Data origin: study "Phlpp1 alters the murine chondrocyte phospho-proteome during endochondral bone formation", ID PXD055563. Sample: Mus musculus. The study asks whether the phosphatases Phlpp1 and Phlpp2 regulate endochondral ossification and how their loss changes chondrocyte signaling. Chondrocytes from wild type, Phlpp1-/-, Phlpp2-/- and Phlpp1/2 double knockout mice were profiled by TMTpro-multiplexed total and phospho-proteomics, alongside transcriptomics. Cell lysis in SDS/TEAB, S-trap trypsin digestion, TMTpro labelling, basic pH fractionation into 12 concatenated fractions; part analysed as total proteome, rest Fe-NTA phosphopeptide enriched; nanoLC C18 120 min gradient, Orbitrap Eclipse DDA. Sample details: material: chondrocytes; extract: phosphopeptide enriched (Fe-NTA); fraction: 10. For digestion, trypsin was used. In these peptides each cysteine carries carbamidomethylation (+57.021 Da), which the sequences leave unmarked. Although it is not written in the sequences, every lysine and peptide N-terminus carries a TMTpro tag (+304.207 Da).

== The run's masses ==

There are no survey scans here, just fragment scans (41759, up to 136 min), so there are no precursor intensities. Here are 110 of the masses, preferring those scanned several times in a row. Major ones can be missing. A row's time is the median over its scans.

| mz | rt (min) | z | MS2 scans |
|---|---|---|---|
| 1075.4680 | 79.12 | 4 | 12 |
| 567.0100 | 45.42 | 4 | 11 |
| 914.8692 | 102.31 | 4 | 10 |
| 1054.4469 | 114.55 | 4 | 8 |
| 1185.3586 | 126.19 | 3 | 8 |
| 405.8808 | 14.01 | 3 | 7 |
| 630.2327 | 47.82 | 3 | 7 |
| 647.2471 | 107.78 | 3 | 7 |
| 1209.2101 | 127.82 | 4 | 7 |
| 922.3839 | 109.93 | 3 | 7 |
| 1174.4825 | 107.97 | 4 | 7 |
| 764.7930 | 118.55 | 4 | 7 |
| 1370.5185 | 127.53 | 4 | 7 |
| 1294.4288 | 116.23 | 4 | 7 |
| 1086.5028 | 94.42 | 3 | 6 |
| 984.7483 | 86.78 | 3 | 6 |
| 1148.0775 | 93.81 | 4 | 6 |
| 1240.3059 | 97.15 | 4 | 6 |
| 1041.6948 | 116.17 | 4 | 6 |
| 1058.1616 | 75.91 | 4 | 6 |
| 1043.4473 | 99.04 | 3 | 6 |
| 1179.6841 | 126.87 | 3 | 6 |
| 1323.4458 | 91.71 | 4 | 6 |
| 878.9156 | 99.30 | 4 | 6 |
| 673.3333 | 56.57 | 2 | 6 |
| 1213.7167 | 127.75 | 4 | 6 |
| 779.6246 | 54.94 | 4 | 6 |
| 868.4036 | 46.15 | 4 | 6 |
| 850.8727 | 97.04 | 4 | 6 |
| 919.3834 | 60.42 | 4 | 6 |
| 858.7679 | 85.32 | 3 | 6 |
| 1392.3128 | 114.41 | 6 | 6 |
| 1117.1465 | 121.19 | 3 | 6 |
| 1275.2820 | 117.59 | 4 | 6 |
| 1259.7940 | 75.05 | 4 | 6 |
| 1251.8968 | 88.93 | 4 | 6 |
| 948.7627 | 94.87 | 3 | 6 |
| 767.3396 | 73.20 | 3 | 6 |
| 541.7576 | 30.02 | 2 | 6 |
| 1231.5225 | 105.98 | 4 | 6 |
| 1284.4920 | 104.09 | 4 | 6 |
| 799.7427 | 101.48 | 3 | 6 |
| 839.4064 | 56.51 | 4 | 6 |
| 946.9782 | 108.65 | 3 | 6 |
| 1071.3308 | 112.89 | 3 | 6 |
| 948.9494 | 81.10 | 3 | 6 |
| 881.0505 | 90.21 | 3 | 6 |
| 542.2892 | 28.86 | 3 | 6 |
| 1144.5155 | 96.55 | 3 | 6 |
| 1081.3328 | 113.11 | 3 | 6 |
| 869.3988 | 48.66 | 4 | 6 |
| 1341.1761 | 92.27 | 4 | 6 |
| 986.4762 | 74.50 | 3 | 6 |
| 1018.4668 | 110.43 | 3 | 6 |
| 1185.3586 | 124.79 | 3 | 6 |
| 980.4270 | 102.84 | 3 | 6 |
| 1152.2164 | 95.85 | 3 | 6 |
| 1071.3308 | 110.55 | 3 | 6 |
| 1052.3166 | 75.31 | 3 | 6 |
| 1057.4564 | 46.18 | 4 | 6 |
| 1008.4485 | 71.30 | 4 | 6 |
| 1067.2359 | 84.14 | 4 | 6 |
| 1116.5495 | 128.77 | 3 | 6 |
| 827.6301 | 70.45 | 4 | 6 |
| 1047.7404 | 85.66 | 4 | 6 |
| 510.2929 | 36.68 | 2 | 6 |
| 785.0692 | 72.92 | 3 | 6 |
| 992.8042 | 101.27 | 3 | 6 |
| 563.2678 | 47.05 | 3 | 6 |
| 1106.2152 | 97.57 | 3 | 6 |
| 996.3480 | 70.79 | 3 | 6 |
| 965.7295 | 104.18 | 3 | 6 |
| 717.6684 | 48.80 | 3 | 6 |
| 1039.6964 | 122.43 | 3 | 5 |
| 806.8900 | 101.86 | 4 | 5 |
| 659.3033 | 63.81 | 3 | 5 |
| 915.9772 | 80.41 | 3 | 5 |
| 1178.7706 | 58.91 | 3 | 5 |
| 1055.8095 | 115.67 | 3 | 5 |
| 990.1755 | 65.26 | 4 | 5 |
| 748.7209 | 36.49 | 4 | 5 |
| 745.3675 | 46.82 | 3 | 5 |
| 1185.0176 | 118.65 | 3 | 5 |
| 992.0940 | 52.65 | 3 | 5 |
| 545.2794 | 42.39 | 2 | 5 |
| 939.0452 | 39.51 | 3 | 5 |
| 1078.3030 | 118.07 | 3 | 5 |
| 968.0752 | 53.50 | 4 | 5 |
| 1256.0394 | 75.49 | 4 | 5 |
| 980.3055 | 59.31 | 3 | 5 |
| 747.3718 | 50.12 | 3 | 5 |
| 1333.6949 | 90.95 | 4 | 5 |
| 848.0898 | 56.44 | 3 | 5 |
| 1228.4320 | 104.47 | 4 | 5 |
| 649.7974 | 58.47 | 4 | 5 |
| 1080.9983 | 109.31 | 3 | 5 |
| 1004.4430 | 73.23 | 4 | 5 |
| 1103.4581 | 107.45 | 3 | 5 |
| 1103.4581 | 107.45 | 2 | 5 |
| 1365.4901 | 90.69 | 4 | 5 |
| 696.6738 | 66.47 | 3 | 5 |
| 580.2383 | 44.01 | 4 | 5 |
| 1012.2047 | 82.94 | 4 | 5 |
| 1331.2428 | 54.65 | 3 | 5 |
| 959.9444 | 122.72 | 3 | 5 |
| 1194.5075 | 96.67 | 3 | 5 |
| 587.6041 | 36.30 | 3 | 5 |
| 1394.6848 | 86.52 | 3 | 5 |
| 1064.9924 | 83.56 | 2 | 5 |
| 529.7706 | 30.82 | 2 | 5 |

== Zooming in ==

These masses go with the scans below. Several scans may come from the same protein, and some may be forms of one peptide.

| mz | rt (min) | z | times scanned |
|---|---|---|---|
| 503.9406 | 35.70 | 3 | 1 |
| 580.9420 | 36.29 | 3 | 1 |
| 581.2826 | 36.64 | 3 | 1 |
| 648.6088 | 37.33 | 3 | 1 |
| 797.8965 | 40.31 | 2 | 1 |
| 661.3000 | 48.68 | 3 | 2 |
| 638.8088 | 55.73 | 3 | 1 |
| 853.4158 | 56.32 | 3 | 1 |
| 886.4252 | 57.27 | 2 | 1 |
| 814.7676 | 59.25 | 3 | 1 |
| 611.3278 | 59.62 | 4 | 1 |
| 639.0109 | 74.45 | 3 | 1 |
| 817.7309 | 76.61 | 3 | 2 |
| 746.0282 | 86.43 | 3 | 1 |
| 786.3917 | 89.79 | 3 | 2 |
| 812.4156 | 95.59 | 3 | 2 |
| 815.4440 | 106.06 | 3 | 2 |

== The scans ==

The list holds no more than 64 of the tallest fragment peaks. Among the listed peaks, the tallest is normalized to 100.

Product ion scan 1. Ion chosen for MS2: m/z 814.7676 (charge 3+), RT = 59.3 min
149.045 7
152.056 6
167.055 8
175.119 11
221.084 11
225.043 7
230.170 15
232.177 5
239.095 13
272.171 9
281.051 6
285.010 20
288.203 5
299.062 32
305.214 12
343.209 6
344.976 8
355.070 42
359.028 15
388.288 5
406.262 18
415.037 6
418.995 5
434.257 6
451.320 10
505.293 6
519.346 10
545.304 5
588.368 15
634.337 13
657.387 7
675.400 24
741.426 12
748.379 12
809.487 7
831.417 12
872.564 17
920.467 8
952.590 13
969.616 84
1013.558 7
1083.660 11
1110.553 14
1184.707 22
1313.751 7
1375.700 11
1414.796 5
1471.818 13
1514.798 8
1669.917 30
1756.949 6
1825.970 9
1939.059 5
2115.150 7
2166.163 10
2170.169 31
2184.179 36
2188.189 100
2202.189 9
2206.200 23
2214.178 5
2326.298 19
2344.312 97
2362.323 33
Interpreted peaks:
ion	m/z
y1 +R	175.119
y2 +P	272.171
y3 +A	343.209
y5 +PK	872.564
y6 +P	969.616
y7 +N	1083.660
y8 +T	1184.707
y9 +E	1313.751
y10 +T	1414.796
y11 +G	1471.818
y13 +PT	1669.917
y14 +S	1756.949
b1 +T	406.262
b2 +L	519.346
y6-NH3	952.590
y15-H3PO4	1825.970
y16-H3PO4	1939.059
b3-H3PO4	588.368
b4-H3PO4	675.400
b11-H3PO4	1375.700
cleaved tag	305.214
Possible peptides:
1) TLS(+79.97)SPTGTETNPPKAPR | tentative, 55%
2) TLSS(+79.97)PTGTETNPPKAPR | tentative, 45%

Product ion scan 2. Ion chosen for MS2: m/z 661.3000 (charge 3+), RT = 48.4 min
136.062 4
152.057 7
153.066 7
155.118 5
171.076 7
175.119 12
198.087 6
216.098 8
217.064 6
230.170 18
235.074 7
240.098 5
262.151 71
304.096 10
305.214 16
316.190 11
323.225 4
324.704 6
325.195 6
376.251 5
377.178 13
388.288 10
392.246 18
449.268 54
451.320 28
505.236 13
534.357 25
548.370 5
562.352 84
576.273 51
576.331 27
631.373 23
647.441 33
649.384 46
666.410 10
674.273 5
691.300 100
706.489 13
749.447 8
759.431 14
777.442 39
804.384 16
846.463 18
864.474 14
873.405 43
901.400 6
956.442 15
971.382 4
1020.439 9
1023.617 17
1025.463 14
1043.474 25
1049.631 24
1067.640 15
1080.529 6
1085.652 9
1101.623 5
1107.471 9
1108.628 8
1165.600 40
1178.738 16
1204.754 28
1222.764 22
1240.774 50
Interpreted peaks:
ion	m/z
y1 +R	175.119
y2 +S	262.151
y3 +D	377.178
y4 +Q	505.236
y5 +A	576.273
y6 +D	691.300
y7 +I	804.384
y8 +S(+79.97)	971.382
b1 +S	392.246
b2 +G	449.268
b3 +L	562.352
b4 +S	649.384
b5 +Q	777.442
b6 +S	864.474
y6-NH3	674.273
y8-H3PO4	873.405
y9-H3PO4	1020.439
y10-H3PO4	1107.471
b4-H2O	631.373
b5-H2O	759.431
b6-H2O	846.463
b8-H3PO4	1080.529
a3	534.357
a5	749.447
internal-SQ-H2O	198.087
internal-SQ	216.098
internal-SM(+15.99)-H2O	217.064
internal-SM(+15.99)	235.074
cleaved tag	305.214
Possible peptides:
1) SGLSQSM(+15.99)S(+79.97)IDAQDSR | confident, 99%

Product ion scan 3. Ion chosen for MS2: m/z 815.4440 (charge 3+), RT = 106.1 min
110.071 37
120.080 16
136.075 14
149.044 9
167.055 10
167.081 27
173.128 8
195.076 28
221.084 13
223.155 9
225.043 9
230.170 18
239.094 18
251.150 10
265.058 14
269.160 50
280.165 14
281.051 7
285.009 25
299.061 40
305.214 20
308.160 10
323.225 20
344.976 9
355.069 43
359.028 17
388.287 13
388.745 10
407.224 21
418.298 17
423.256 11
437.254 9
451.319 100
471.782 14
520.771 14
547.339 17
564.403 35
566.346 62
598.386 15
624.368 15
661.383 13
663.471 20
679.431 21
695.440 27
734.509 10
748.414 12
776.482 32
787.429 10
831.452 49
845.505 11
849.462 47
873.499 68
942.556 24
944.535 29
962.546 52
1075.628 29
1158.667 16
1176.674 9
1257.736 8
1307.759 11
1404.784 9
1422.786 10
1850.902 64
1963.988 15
Interpreted peaks:
ion	m/z
y1 +K	451.319
y2 +D	566.346
y3 +L	679.431
y4 +P	776.482
y4²⁺	388.745
y6²⁺ +PS(+79.97)	520.771
b1 +L	418.298
b2 +E	547.339
b3 +N	661.383
b4 +S	748.414
b5 +T	849.462
b6 +L	962.546
b7 +L	1075.628
b8 +T	1176.674
b10 +VE	1404.784
y5-H3PO4	845.505
y5-H3PO4²⁺	423.256
y6-H3PO4	942.556
y6-H3PO4²⁺	471.782
b5-H2O	831.452
b6-H2O	944.535
b8-H2O	1158.667
b9-H2O	1257.736
internal-PS(+79.97)	265.058
cleaved tag	305.214
Possible peptides:
1) LENSTLLTVEPS(+79.97)PLDK | confident, 99%

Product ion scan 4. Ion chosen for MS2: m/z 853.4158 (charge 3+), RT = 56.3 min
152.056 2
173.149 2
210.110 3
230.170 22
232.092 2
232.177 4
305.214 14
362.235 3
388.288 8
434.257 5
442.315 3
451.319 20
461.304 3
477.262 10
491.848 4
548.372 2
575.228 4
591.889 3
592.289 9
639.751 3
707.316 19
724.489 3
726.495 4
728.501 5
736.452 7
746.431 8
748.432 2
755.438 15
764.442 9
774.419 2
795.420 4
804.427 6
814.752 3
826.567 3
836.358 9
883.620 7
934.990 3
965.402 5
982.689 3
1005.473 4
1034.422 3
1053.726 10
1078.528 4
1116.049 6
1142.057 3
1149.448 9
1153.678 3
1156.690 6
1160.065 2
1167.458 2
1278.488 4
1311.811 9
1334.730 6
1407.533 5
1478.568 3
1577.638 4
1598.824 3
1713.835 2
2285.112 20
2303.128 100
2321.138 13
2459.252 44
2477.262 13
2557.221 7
Interpreted peaks:
ion	m/z
y1 +K	451.319
y2 +K	883.620
y2²⁺	442.315
y3 +V	982.689
y3²⁺	491.848
y4 +A	1053.726
y5²⁺ +E	591.889
y6 +E	1311.811
b1 +G	362.235
b2 +D	477.262
b3 +D	592.289
b4 +D	707.316
b5 +E	836.358
b6 +E	965.402
y8-H3PO4²⁺	748.432
y11-H3PO4²⁺	934.990
b7-H3PO4	1034.422
b8-H3PO4	1149.448
b9-H3PO4	1278.488
b10-H3PO4	1407.533
b11-H3PO4	1478.568
b12-H3PO4	1577.638
b13-H3PO4²⁺	1005.473
cleaved tag	305.214
Possible peptides:
1) GDDDEES(+79.97)DEEAVKK | confident, 99%

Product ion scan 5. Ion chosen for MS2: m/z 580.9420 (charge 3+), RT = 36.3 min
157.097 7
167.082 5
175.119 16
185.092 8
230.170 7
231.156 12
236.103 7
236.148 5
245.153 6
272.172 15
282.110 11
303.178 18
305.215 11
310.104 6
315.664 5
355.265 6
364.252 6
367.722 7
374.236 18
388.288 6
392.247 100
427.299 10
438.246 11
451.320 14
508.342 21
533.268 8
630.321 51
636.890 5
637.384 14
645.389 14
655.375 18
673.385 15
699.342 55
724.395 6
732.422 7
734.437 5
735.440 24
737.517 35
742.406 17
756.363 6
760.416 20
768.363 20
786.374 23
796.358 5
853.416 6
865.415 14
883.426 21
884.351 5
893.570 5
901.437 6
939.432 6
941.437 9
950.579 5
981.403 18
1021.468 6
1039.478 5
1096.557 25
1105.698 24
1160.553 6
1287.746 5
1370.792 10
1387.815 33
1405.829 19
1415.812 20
Interpreted peaks:
ion	m/z
y1 +R	175.119
y2 +Q	303.178
y4 +TE	533.268
y5 +P	630.321
y5²⁺	315.664
y7 +SS(+79.97)	884.351
y8 +P	981.403
b1 +S	392.247
b4 +PPS	673.385
b5 +S	760.416
y6-H3PO4	699.342
y7-H3PO4	786.374
y8-H3PO4	883.426
b4-H2O	655.375
b5-H2O	742.406
a1	364.252
a4	645.389
a5	732.422
internal-PS-CO	157.097
internal-PS-H2O	167.082
internal-PS	185.092
cleaved tag	305.215
Possible peptides:
1) SPPSSPSS(+79.97)PTEQR | fairly confident, 95%

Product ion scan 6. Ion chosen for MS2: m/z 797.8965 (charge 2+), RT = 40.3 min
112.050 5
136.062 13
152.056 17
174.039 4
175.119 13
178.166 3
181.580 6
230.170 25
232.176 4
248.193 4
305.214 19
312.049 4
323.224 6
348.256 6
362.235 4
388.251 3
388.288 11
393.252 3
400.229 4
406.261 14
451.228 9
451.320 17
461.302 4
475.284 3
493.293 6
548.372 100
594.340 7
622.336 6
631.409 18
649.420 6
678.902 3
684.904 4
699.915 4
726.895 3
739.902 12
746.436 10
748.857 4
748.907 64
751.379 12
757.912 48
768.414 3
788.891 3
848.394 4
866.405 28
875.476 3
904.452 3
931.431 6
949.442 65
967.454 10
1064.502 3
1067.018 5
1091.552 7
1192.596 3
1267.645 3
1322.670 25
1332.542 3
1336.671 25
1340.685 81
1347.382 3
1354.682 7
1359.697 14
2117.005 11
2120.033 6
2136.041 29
Interpreted peaks:
ion	m/z
y1 +K	451.320
y2 +P	548.372
b1 +T	406.261
b2 +S	493.293
b3 +E	622.336
b4 +E	751.379
b5 +D	866.405
y3-H3PO4	631.409
y4-H3PO4	746.436
y5-H3PO4	875.476
y7-H3PO4	1091.552
b2-H2O	475.284
b5-H2O	848.394
b6-H3PO4	949.442
a3	594.340
precursor-H3PO4²⁺	748.907
precursor-H2O²⁺	788.891
cleaved tag	305.214
Possible peptides:
1) TSEEDT(+79.97)PK | confident, 99%

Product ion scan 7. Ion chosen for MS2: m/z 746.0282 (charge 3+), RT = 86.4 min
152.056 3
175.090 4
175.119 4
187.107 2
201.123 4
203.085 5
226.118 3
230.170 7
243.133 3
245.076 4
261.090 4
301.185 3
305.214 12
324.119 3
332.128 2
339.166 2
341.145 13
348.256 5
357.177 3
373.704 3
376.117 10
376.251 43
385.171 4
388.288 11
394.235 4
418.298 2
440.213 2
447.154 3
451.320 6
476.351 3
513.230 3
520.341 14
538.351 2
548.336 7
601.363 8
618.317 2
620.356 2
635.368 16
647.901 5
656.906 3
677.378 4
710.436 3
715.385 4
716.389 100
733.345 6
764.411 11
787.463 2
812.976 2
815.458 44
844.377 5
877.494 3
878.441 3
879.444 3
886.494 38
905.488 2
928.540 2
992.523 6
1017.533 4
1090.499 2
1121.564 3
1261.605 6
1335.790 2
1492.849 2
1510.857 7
Interpreted peaks:
ion	m/z
y2 +KS(+79.97)	618.317
y3 +D	733.345
y6 +DLE	1090.499
b1 +A	376.251
b3 +PQ	601.363
b4 +D	716.389
b5 +V	815.458
b6 +A	886.494
b7 +M	1017.533
b9 +ED	1261.605
y2-H3PO4	520.341
y3-H3PO4	635.368
y4-H3PO4	764.411
y4-H2O	844.377
y5-H3PO4	877.494
y6-H3PO4	992.523
y7-H3PO4	1121.564
a1	348.256
a5	787.463
internal-AM-CO	175.090
internal-AM	203.085
internal-PQ	226.118
internal-LE	243.133
internal-ED	245.076
internal-ME	261.090
internal-AME	332.128
internal-PQD	341.145
internal-MED	376.117
internal-PQDV	440.213
internal-AMED	447.154
internal-DK	548.336
internal-EDK	677.378
cleaved tag	305.214
Possible peptides:
1) APQDVAMEDLEDKS(+79.97) | confident, 99%

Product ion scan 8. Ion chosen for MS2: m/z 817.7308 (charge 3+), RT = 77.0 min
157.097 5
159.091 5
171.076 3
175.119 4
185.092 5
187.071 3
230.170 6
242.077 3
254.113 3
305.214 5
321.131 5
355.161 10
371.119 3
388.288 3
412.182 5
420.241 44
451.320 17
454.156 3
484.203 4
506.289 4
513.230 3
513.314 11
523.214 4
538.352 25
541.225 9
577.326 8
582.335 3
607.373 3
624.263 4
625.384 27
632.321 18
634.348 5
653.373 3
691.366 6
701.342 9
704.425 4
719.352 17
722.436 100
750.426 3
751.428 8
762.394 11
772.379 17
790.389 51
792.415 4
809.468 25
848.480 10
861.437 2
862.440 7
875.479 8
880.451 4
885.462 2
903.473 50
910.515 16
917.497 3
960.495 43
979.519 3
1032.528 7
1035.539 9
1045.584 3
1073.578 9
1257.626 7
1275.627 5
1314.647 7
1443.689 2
Interpreted peaks:
ion	m/z
y1 +K	451.320
y2 +S	538.352
y3 +S	625.384
y4 +P	722.436
y5 +S	809.468
y6 +T	910.515
b1 +D	420.241
b3 +PD	632.321
b4 +S	719.352
b5 +A	790.389
b6 +L	903.473
b7 +G	960.495
b8 +I	1073.578
y3-H2O	607.373
y4-H2O	704.425
b4-H2O	701.342
b5-H2O	772.379
b6-H2O	885.462
b10-H3PO4	1257.626
b11-H3PO4	1314.647
b12-H3PO4	1443.689
a5	762.394
a6	875.479
a8	1045.584
internal-SP-CO	157.097
internal-SP	185.092
internal-GE	187.071
cleaved tag	305.214
Possible peptides:
1) DPDSALGIS(+79.97)DGETSPSSK | confident, 99%

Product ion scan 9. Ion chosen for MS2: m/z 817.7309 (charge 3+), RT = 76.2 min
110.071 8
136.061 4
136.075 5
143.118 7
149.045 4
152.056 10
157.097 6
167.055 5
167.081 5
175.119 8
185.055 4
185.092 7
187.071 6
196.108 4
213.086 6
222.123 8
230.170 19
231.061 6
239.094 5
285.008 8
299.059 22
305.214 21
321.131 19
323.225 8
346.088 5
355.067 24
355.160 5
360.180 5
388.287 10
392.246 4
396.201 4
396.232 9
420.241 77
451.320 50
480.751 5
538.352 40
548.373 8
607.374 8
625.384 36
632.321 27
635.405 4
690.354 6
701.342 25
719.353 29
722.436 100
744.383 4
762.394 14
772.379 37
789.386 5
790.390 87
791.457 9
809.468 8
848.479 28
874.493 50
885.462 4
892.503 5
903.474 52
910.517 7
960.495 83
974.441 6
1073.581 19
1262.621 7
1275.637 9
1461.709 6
Same precursor as scan 8. A modification may sit on another residue here, which would move the fragments between the two sites. Shared peaks include that scan's b5, b6, b7, b8, y1, y2, y3 and y4.
Interpreted peaks:
ion	m/z
y1 +K	451.320
y2 +S	538.352
y3 +S	625.384
y4 +P	722.436
b1 +D	420.241
b3 +PD	632.321
b4 +S	719.353
b5 +A	790.390
b6 +L	903.474
b7 +G	960.495
b8 +I	1073.581
b10 +SD	1275.637
b12 +GE	1461.709
y3-H2O	607.374
y5-H3PO4	791.457
y5-H3PO4²⁺	396.232
y6-H3PO4	892.503
b4-H2O	701.342
b5-H2O	772.379
b6-H2O	885.462
a1	392.246
a5	762.394
internal-PS-CO	157.097
internal-PS-H2O	167.081
internal-PS	185.092
internal-GE	187.071
internal-PD	213.086
cleaved tag	305.214
Possible peptides:
1) DPDSALGISDGETS(+79.97)PSSK | leaning, 75%
2) DPDSALGISDGET(+79.97)SPSSK | doubtful, 15%
3) DPDSALGIS(+79.97)DGETSPSSK | doubtful, 10%

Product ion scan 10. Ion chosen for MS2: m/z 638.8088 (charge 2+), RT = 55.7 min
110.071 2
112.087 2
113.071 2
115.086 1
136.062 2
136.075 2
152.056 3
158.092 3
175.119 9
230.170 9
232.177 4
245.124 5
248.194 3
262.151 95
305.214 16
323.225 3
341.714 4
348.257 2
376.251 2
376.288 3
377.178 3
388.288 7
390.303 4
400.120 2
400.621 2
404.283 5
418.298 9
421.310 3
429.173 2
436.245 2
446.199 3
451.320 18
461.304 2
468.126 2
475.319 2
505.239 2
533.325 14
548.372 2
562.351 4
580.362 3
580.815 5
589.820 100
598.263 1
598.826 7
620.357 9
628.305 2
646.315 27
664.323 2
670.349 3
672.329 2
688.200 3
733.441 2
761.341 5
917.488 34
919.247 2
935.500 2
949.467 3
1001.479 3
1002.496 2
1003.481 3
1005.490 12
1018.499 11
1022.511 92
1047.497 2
Interpreted peaks:
ion	m/z
y1 +R	175.119
y2 +S	262.151
y3 +D	377.178
b1 +I	418.298
b2 +D	533.325
b3 +S	620.357
b4 +I	733.441
y1-NH3	158.092
y2-NH3	245.124
y4-H3PO4	446.199
y6-H3PO4	646.315
y7-H3PO4	761.341
b6-H3PO4	917.488
a1	390.303
precursor-H3PO4²⁺	589.820
R-NH3 immonium	112.087
cleaved tag	305.214
Possible peptides:
1) IDSIS(+79.97)DSR | confident, 99%

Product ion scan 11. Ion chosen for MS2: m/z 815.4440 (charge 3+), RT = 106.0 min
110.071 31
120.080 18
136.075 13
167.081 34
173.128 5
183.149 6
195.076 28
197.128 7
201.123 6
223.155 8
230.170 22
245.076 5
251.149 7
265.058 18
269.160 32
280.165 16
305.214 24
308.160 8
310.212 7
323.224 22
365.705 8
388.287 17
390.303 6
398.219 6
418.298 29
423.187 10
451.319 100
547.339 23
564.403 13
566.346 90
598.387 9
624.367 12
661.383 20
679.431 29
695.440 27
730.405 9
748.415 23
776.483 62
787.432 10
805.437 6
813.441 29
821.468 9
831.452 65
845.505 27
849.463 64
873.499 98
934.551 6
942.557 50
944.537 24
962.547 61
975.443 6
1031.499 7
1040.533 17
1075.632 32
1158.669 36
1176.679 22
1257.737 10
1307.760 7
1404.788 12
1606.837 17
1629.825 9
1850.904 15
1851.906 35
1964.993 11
Same precursor as scan 3 and at about the same time. The peaks in common include scan 3's b6, b7, b8, b10, y1, y2, y3 and y4.
Interpreted peaks:
ion	m/z
y1 +K	451.319
y2 +D	566.346
y3 +L	679.431
y4 +P	776.483
y6 +PS(+79.97)	1040.533
b1 +L	418.298
b2 +E	547.339
b3 +N	661.383
b4 +S	748.415
b5 +T	849.463
b6 +L	962.547
b7 +L	1075.632
b8 +T	1176.679
b10 +VE	1404.788
y5-H3PO4	845.505
y6-H3PO4	942.557
b4-H2O	730.405
b5-H2O	831.452
b6-H2O	944.537
b8-H2O	1158.669
b9-H2O	1257.737
a1	390.303
a5	821.468
a6	934.551
internal-TV-CO	173.128
internal-TV	201.123
internal-PS(+79.97)	265.058
cleaved tag	305.214
Possible peptides:
1) LENSTLLTVEPS(+79.97)PLDK | confident, 99%

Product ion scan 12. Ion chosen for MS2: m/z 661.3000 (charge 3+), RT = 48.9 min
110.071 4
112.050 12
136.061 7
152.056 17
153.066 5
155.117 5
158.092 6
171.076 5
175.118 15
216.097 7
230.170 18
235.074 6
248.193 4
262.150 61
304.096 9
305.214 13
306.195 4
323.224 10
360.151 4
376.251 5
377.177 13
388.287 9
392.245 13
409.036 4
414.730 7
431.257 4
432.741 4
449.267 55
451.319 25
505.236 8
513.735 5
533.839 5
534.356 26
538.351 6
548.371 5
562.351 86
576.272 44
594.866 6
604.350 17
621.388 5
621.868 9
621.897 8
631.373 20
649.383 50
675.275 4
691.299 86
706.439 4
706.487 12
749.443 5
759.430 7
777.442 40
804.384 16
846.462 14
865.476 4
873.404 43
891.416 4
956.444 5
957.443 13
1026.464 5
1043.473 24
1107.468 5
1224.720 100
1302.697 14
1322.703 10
Same precursor as scan 2 and at about the same time. The peaks in common include scan 2's b5, y1, y2, y3, y4, y5, y6 and y7.
Interpreted peaks:
ion	m/z
y1 +R	175.118
y2 +S	262.150
y3 +D	377.177
y4 +Q	505.236
y5 +A	576.272
y6 +D	691.299
y7 +I	804.384
b1 +S	392.245
b2 +G	449.267
b3 +L	562.351
b4 +S	649.383
b5 +Q	777.442
y1-NH3	158.092
y3-NH3	360.151
y8-H3PO4	873.404
y10-H3PO4	1107.468
b2-H2O	431.257
b4-H2O	631.373
b5-H2O	759.430
b6-H2O	846.462
a3	534.356
a4	621.388
a5	749.443
internal-SQ	216.097
internal-SM(+15.99)	235.074
cleaved tag	305.214
Possible peptides:
1) SGLSQSM(+15.99)S(+79.97)IDAQDSR | fairly confident, 90%
2) SGLSQS(+79.97)M(+15.99)SIDAQDSR | doubtful, 10%

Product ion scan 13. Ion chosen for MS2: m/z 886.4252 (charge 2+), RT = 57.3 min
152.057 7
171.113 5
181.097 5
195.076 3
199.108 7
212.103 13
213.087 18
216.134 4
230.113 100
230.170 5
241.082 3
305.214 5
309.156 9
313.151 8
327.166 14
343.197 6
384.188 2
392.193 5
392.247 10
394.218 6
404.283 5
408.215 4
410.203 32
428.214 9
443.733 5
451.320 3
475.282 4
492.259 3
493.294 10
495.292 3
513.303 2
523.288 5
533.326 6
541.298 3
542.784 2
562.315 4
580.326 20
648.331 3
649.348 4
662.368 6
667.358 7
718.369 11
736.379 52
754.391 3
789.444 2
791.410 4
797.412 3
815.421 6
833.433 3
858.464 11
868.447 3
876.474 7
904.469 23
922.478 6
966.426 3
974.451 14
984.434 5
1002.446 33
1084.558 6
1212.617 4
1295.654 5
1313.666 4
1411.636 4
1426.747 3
Interpreted peaks:
ion	m/z
y2 +PN	230.113
y3 +L	343.197
b1 +S	392.247
b2 +T	493.294
b3 +S	580.326
b4 +S	667.358
b7 +S(+79.97)PA	1002.446
y2-H2O	212.103
y2-NH3	213.087
b2-H2O	475.282
b3-H2O	562.315
b4-H2O	649.348
b5-H3PO4	736.379
b6-H3PO4	833.433
b7-H3PO4	904.469
b7-H2O	984.434
b11-H2O	1411.636
a7	974.451
internal-PT-CO	171.113
internal-PT-H2O	181.097
internal-PT	199.108
internal-PTQ-H2O	309.156
internal-PTQ	327.166
internal-PTQT	428.214
internal-PTQTL	541.298
cleaved tag	305.214
Possible peptides:
1) STSSS(+79.97)PAPTQTLPN | fairly confident, 90%

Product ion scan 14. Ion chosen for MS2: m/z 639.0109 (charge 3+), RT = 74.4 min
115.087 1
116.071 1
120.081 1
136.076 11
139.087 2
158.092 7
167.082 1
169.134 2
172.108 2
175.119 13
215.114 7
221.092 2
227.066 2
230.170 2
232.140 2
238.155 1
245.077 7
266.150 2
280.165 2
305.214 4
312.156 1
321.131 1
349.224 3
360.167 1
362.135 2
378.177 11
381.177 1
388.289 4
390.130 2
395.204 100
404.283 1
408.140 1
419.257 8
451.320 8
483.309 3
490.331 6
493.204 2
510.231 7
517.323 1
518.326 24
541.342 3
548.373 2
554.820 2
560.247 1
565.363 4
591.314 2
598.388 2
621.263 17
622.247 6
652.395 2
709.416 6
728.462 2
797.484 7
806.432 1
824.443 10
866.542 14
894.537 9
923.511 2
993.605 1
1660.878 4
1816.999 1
Interpreted peaks:
ion	m/z
y1 +K	451.320
y2 +N	565.363
y3 +S	652.395
y4 +G	709.416
y5 +D	824.443
y6 +V	923.511
b1 +N	419.257
b2 +V	518.326
b4 +PL	728.462
y5-H2O	806.432
b5-H3PO4	797.484
b6-H3PO4	894.537
b7-H3PO4	993.605
a2	490.331
internal-PVD	312.156
cleaved tag	305.214
Possible peptides:
1) NVPLS(+79.97)PVDGSNK | confident, 99%

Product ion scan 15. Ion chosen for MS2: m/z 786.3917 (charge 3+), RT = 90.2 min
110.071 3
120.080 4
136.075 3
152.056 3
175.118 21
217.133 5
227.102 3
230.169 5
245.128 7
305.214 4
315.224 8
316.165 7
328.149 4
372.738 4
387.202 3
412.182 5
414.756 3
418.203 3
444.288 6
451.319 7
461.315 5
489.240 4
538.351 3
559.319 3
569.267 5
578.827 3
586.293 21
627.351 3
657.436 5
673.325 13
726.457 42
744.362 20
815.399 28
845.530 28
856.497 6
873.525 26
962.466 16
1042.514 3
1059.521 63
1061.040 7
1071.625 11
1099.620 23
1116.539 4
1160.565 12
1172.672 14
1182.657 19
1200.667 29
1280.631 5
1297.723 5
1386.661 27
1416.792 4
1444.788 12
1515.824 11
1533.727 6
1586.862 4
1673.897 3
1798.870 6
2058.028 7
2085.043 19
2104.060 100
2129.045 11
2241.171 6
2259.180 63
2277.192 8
Interpreted peaks:
ion	m/z
y1 +R	175.118
y4 +GAD	418.203
y5 +A	489.240
y6 +P	586.293
y7 +S	673.325
y8 +A	744.362
y9 +A	815.399
y10 +F	962.466
y11 +P	1059.521
y12 +T	1160.565
y14 +PE	1386.661
y15 +F	1533.727
b1 +R	461.315
b3 +PV	657.436
y6-NH3	569.267
y18-H3PO4	1798.870
b4-H3PO4	726.457
b5-H3PO4	873.525
b7-H3PO4	1099.620
b8-H3PO4	1200.667
b8-H2O	1280.631
b9-H3PO4	1297.723
b10-H3PO4	1444.788
b11-H3PO4	1515.824
b12-H3PO4	1586.862
b13-H3PO4	1673.897
internal-FP-CO	217.133
internal-PE	227.102
internal-FP	245.128
internal-PFA	316.165
internal-PET	328.149
internal-PFAA	387.202
internal-PAGAD	412.182
F immonium	120.080
cleaved tag	305.214
Possible peptides:
1) RPVS(+79.97)FPETPFAASPAGADR | confident, 99%

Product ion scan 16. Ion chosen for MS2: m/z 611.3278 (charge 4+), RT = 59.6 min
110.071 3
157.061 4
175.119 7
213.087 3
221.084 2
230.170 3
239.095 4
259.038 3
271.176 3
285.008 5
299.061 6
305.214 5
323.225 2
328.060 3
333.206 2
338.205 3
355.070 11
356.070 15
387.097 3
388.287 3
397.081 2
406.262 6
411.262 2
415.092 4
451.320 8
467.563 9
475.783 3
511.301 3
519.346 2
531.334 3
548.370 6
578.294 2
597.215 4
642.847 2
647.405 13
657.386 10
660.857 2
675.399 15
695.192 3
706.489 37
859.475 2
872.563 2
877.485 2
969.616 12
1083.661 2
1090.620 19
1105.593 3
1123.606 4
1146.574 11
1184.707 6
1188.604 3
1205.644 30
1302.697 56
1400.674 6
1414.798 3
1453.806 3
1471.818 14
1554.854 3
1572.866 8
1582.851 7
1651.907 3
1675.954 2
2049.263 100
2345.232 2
Interpreted peaks:
ion	m/z
y1 +R	175.119
y5	872.563
y6 +P	969.616
y7 +N	1083.661
y8 +T	1184.707
y10 +TE	1414.798
y11 +G	1471.818
y12 +T	1572.866
b1 +T	406.262
b2 +L	519.346
y11-H2O	1453.806
y12-H2O	1554.854
y13-H2O	1651.907
b4-H3PO4	675.399
cleaved tag	305.214
Possible peptides:
1) TLSS(+79.97)PTGTETNPPKAPR | leaning, 70%
2) TLS(+79.97)SPTGTETNPPKAPR | doubtful, 25%

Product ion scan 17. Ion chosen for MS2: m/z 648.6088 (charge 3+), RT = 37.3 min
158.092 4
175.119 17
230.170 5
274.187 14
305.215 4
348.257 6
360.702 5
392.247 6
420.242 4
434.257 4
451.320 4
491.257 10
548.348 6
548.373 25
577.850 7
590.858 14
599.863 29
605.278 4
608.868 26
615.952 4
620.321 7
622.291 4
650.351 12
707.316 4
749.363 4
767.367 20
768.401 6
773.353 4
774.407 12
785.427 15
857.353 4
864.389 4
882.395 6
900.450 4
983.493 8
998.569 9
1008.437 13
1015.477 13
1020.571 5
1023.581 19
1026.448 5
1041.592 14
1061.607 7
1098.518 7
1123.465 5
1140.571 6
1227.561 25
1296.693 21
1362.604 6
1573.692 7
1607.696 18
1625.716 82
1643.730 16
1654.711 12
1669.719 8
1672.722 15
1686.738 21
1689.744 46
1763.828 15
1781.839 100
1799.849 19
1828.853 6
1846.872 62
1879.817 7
Interpreted peaks:
ion	m/z
y1 +R	175.119
y5	491.257
y7 +FE	767.367
y8 +D	882.395
b1 +D	420.242
y1-NH3	158.092
y7-H2O	749.363
y8-H2O	864.389
y10-H3PO4	1008.437
y11-H3PO4	1123.465
b4-CH4SO	774.407
a1	392.247
a2	548.348
precursor-H3PO4³⁺	615.952
cleaved tag	305.215
Possible peptides:
1) DRM(+15.99)DGS(+79.97)DFESTGAR | fairly confident, 90%

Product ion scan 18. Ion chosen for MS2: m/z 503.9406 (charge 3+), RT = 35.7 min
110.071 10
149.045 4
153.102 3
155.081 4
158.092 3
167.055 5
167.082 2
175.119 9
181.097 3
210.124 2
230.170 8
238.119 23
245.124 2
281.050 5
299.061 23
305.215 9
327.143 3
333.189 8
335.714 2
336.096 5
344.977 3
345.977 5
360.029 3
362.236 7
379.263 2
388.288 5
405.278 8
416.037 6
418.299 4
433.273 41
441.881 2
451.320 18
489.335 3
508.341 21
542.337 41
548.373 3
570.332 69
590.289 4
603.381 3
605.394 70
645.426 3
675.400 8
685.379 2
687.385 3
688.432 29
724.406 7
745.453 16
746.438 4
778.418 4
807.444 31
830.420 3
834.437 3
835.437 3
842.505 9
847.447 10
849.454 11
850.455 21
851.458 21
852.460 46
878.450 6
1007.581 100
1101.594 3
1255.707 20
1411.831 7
Interpreted peaks:
ion	m/z
y1 +K	451.320
y2 +G	508.341
y3 +P	605.394
b1 +G	362.236
b2 +A	433.273
b3 +H	570.332
b5 +PG	724.406
y4-H3PO4	688.432
y5-H3PO4	745.453
y6-H3PO4	842.505
b6-H3PO4	807.444
a2	405.278
a3	542.337
internal-PG	155.081
internal-PGT(+79.97)	336.096
H immonium	110.071
cleaved tag	305.215
Possible peptides:
1) GAHPGT(+79.97)PGK | confident, 99%
Likely also present: IAGEASR/2 at m/z 504.29, with y1 175.119, y3 333.189, b2 489.335, y6 590.289, b4 675.400, b5 746.438

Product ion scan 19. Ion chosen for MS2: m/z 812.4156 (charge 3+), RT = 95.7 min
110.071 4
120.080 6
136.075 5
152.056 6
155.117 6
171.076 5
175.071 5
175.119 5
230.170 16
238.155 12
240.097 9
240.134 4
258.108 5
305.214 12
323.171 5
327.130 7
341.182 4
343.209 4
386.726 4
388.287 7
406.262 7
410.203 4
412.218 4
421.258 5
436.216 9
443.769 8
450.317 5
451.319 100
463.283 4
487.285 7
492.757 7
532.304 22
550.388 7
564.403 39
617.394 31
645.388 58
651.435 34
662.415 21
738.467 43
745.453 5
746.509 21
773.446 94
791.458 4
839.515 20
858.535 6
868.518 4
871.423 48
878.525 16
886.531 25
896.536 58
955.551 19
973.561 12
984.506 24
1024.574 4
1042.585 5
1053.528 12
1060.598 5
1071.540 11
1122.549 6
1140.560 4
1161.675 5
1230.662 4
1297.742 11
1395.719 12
Interpreted peaks:
ion	m/z
y1 +K	451.319
y2 +L	564.403
y3 +S	651.435
y4 +S	738.467
y5 +T	839.515
y6 +G	896.536
b1 +T	406.262
b2 +G	463.283
b5 +S(+79.97)LQ	871.423
b6 +L	984.506
b7 +S	1071.540
y6-H2O	878.525
b3-H3PO4	532.304
b4-H3PO4	645.388
b5-H3PO4	773.446
b6-H3PO4	886.531
b7-H3PO4	973.561
b7-H2O	1053.528
b8-H3PO4	1060.598
b8-H2O	1140.560
internal-SS	175.071
cleaved tag	305.214
Possible peptides:
1) TGS(+79.97)LQLSSTS(+79.97)IGTSSLK | leaning, 70%
2) TGS(+79.97)LQLSST(+79.97)SIGTSSLK | doubtful, 25%

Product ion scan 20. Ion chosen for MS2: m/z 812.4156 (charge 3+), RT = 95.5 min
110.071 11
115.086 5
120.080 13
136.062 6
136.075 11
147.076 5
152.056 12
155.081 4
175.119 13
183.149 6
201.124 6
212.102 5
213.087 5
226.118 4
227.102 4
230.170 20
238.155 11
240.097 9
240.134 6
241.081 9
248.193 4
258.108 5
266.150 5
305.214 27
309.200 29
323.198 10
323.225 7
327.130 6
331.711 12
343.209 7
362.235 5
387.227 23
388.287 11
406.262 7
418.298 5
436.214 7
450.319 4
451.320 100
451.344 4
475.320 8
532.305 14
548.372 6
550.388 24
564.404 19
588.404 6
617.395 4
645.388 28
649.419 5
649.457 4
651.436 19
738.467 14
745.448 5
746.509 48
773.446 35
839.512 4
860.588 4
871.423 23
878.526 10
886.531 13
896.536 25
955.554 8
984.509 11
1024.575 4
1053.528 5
Interpreted peaks:
ion	m/z
y1 +K	451.320
y2 +L	564.404
y3 +S	651.436
y4 +S	738.467
y5 +T	839.512
y6 +G	896.536
b1 +T	406.262
b5	871.423
b6 +L	984.509
y6-H2O	878.526
b3-H3PO4	532.305
b4-H3PO4	645.388
b5-H3PO4	773.446
b6-H3PO4	886.531
b7-H3PO4	1053.528
internal-SI	201.124
cleaved tag	305.214
Possible peptides:
1) TGS(+79.97)LQLS(+79.97)STSIGTSSLK | tentative, 45%
2) TGS(+79.97)LQLSS(+79.97)TSIGTSSLK | doubtful, 20%
3) TGS(+79.97)LQLSSTS(+79.97)IGTSSLK | doubtful, 15%
4) TGS(+79.97)LQLSST(+79.97)SIGTSSLK | doubtful, 15%

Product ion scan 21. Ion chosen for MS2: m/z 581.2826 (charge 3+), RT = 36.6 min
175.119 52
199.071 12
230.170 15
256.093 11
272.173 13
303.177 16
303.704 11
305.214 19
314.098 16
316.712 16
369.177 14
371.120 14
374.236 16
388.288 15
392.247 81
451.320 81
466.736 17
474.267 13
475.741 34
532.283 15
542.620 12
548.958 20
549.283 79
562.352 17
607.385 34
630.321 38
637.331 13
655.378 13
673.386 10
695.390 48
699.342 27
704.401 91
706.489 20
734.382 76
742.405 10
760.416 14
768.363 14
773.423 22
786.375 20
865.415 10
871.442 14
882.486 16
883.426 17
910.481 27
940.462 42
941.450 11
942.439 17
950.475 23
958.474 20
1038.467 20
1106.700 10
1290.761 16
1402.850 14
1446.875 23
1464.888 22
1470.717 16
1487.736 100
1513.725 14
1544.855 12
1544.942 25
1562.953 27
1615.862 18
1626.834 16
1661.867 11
Interpreted peaks:
ion	m/z
y1 +R	175.119
y2 +Q	303.177
y5 +PTE	630.321
b1 +S	392.247
b4 +PPS	673.386
b5 +S	760.416
y6-H3PO4	699.342
y7-H3PO4	786.375
y8-H3PO4	883.426
b4-H2O	655.378
b5-H2O	742.405
cleaved tag	305.214
Possible peptides:
1) SPPSSPSS(+79.97)PTEQR with an M+1 precursor | leaning, 80%
2) SPPSSPS(+79.97)SPTEQR with an M+1 precursor | doubtful, 5%
3) other | doubtful, 15%

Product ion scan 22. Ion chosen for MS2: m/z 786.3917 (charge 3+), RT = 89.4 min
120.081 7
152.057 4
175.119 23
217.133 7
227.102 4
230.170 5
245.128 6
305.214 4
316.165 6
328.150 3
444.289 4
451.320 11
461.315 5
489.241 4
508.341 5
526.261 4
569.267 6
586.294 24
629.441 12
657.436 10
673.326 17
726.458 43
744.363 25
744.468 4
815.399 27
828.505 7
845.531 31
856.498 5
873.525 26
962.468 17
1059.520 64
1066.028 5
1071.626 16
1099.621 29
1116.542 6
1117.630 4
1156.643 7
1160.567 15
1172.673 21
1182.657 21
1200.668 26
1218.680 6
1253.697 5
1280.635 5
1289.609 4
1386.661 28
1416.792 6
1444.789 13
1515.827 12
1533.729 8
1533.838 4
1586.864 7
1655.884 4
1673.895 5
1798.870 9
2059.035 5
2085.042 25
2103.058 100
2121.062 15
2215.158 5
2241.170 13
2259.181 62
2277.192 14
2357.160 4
The same precursor as scan 15. Recurring here: that scan's y7, y8, y9, y10, y11, y12, y14 and y15.
Interpreted peaks:
ion	m/z
y1 +R	175.119
y5	489.241
y6 +P	586.294
y7 +S	673.326
y8 +A	744.363
y9 +A	815.399
y10 +F	962.468
y11 +P	1059.520
y12 +T	1160.567
y13 +E	1289.609
y14 +P	1386.661
y15 +F	1533.729
b1 +R	461.315
b3 +PV	657.436
y6-NH3	569.267
y18-H3PO4	1798.870
b4-H3PO4	726.458
b5-H3PO4	873.525
b7-H3PO4	1099.621
b8-H3PO4	1200.668
b8-H2O	1280.635
b10-H3PO4	1444.789
b11-H3PO4	1515.827
b12-H3PO4	1586.864
b13-H3PO4	1673.895
a3	629.441
precursor	2357.160
internal-FP-CO	217.133
internal-PE	227.102
internal-FP	245.128
internal-PFA	316.165
internal-PET	328.150
F immonium	120.081
cleaved tag	305.214
Possible peptides:
1) RPVS(+79.97)FPETPFAASPAGADR | confident, 99%

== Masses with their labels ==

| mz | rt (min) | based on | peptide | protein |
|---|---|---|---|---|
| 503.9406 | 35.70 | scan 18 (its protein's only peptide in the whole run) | GAHPGT(+79.97)PGK | Tcof1 (rests on one peptide) |
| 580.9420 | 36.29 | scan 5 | SPPSSPSS(+79.97)PTEQR | Ppp1r37 |
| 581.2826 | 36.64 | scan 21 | SPPSSPSS(+79.97)PTEQR with an M+1 precursor (site uncertain) | Ppp1r37 |
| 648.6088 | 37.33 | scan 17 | DRM(+15.99)DGS(+79.97)DFESTGAR | Ing5 |
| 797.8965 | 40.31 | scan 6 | TSEEDT(+79.97)PK | Ing5 |
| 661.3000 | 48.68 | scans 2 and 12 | SGLSQSM(+15.99)S(+79.97)IDAQDSR | Cobll1 |
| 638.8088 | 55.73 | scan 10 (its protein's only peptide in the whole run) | IDSIS(+79.97)DSR | Zc3h12c (rests on one peptide) |
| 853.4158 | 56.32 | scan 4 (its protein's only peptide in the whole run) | GDDDEES(+79.97)DEEAVKK | Prpf3 (rests on one peptide) |
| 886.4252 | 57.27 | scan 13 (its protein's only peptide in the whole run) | STSSS(+79.97)PAPTQTLPN | Tcof1 (rests on one peptide) |
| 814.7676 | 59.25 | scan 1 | TLS(+79.97)SPTGTETNPPKAPR (site uncertain) | Cobll1 |
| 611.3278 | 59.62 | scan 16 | TLSS(+79.97)PTGTETNPPKAPR (site uncertain) | Cobll1 |
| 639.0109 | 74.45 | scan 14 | NVPLS(+79.97)PVDGSNK | Cobll1 |
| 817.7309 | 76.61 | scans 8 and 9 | DPDSALGIS(+79.97)DGETSPSSK | Cobll1 |
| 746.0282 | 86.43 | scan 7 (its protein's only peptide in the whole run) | APQDVAMEDLEDKS(+79.97) | Uncharacterized protein C11orf98 homolog (Q9D937) (rests on one peptide) |
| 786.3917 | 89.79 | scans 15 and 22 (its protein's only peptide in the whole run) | RPVS(+79.97)FPETPFAASPAGADR | Sipa1l3 (rests on one peptide) |
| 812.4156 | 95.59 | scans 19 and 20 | TGS(+79.97)LQLSSTS(+79.97)IGTSSLK (site uncertain) | Cobll1 |
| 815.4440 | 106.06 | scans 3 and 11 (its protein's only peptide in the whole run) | LENSTLLTVEPS(+79.97)PLDK | Tnfrsf21 (rests on one peptide) |

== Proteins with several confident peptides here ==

- Scans 1, 2, 8, 9, 12, 14, 16, 19 and 20: 5 peptides of Cordon-bleu protein-like 1 (Cobll1, Q3UMF0). These scans cover residues 382-398, 538-555, 766-777, 894-910 and 1259-1273 of its 1273 residues.
- Scans 6 and 17: 2 peptides of Inhibitor of growth protein 5 (Ing5, Q9D8Y8). These scans cover residues 113-126 and 147-154 of its 240 residues.
- Scans 13 and 18: 2 peptides of Treacle protein (Tcof1, O08784). These scans cover residues 798-806 and 1124-1137 of its 1320 residues.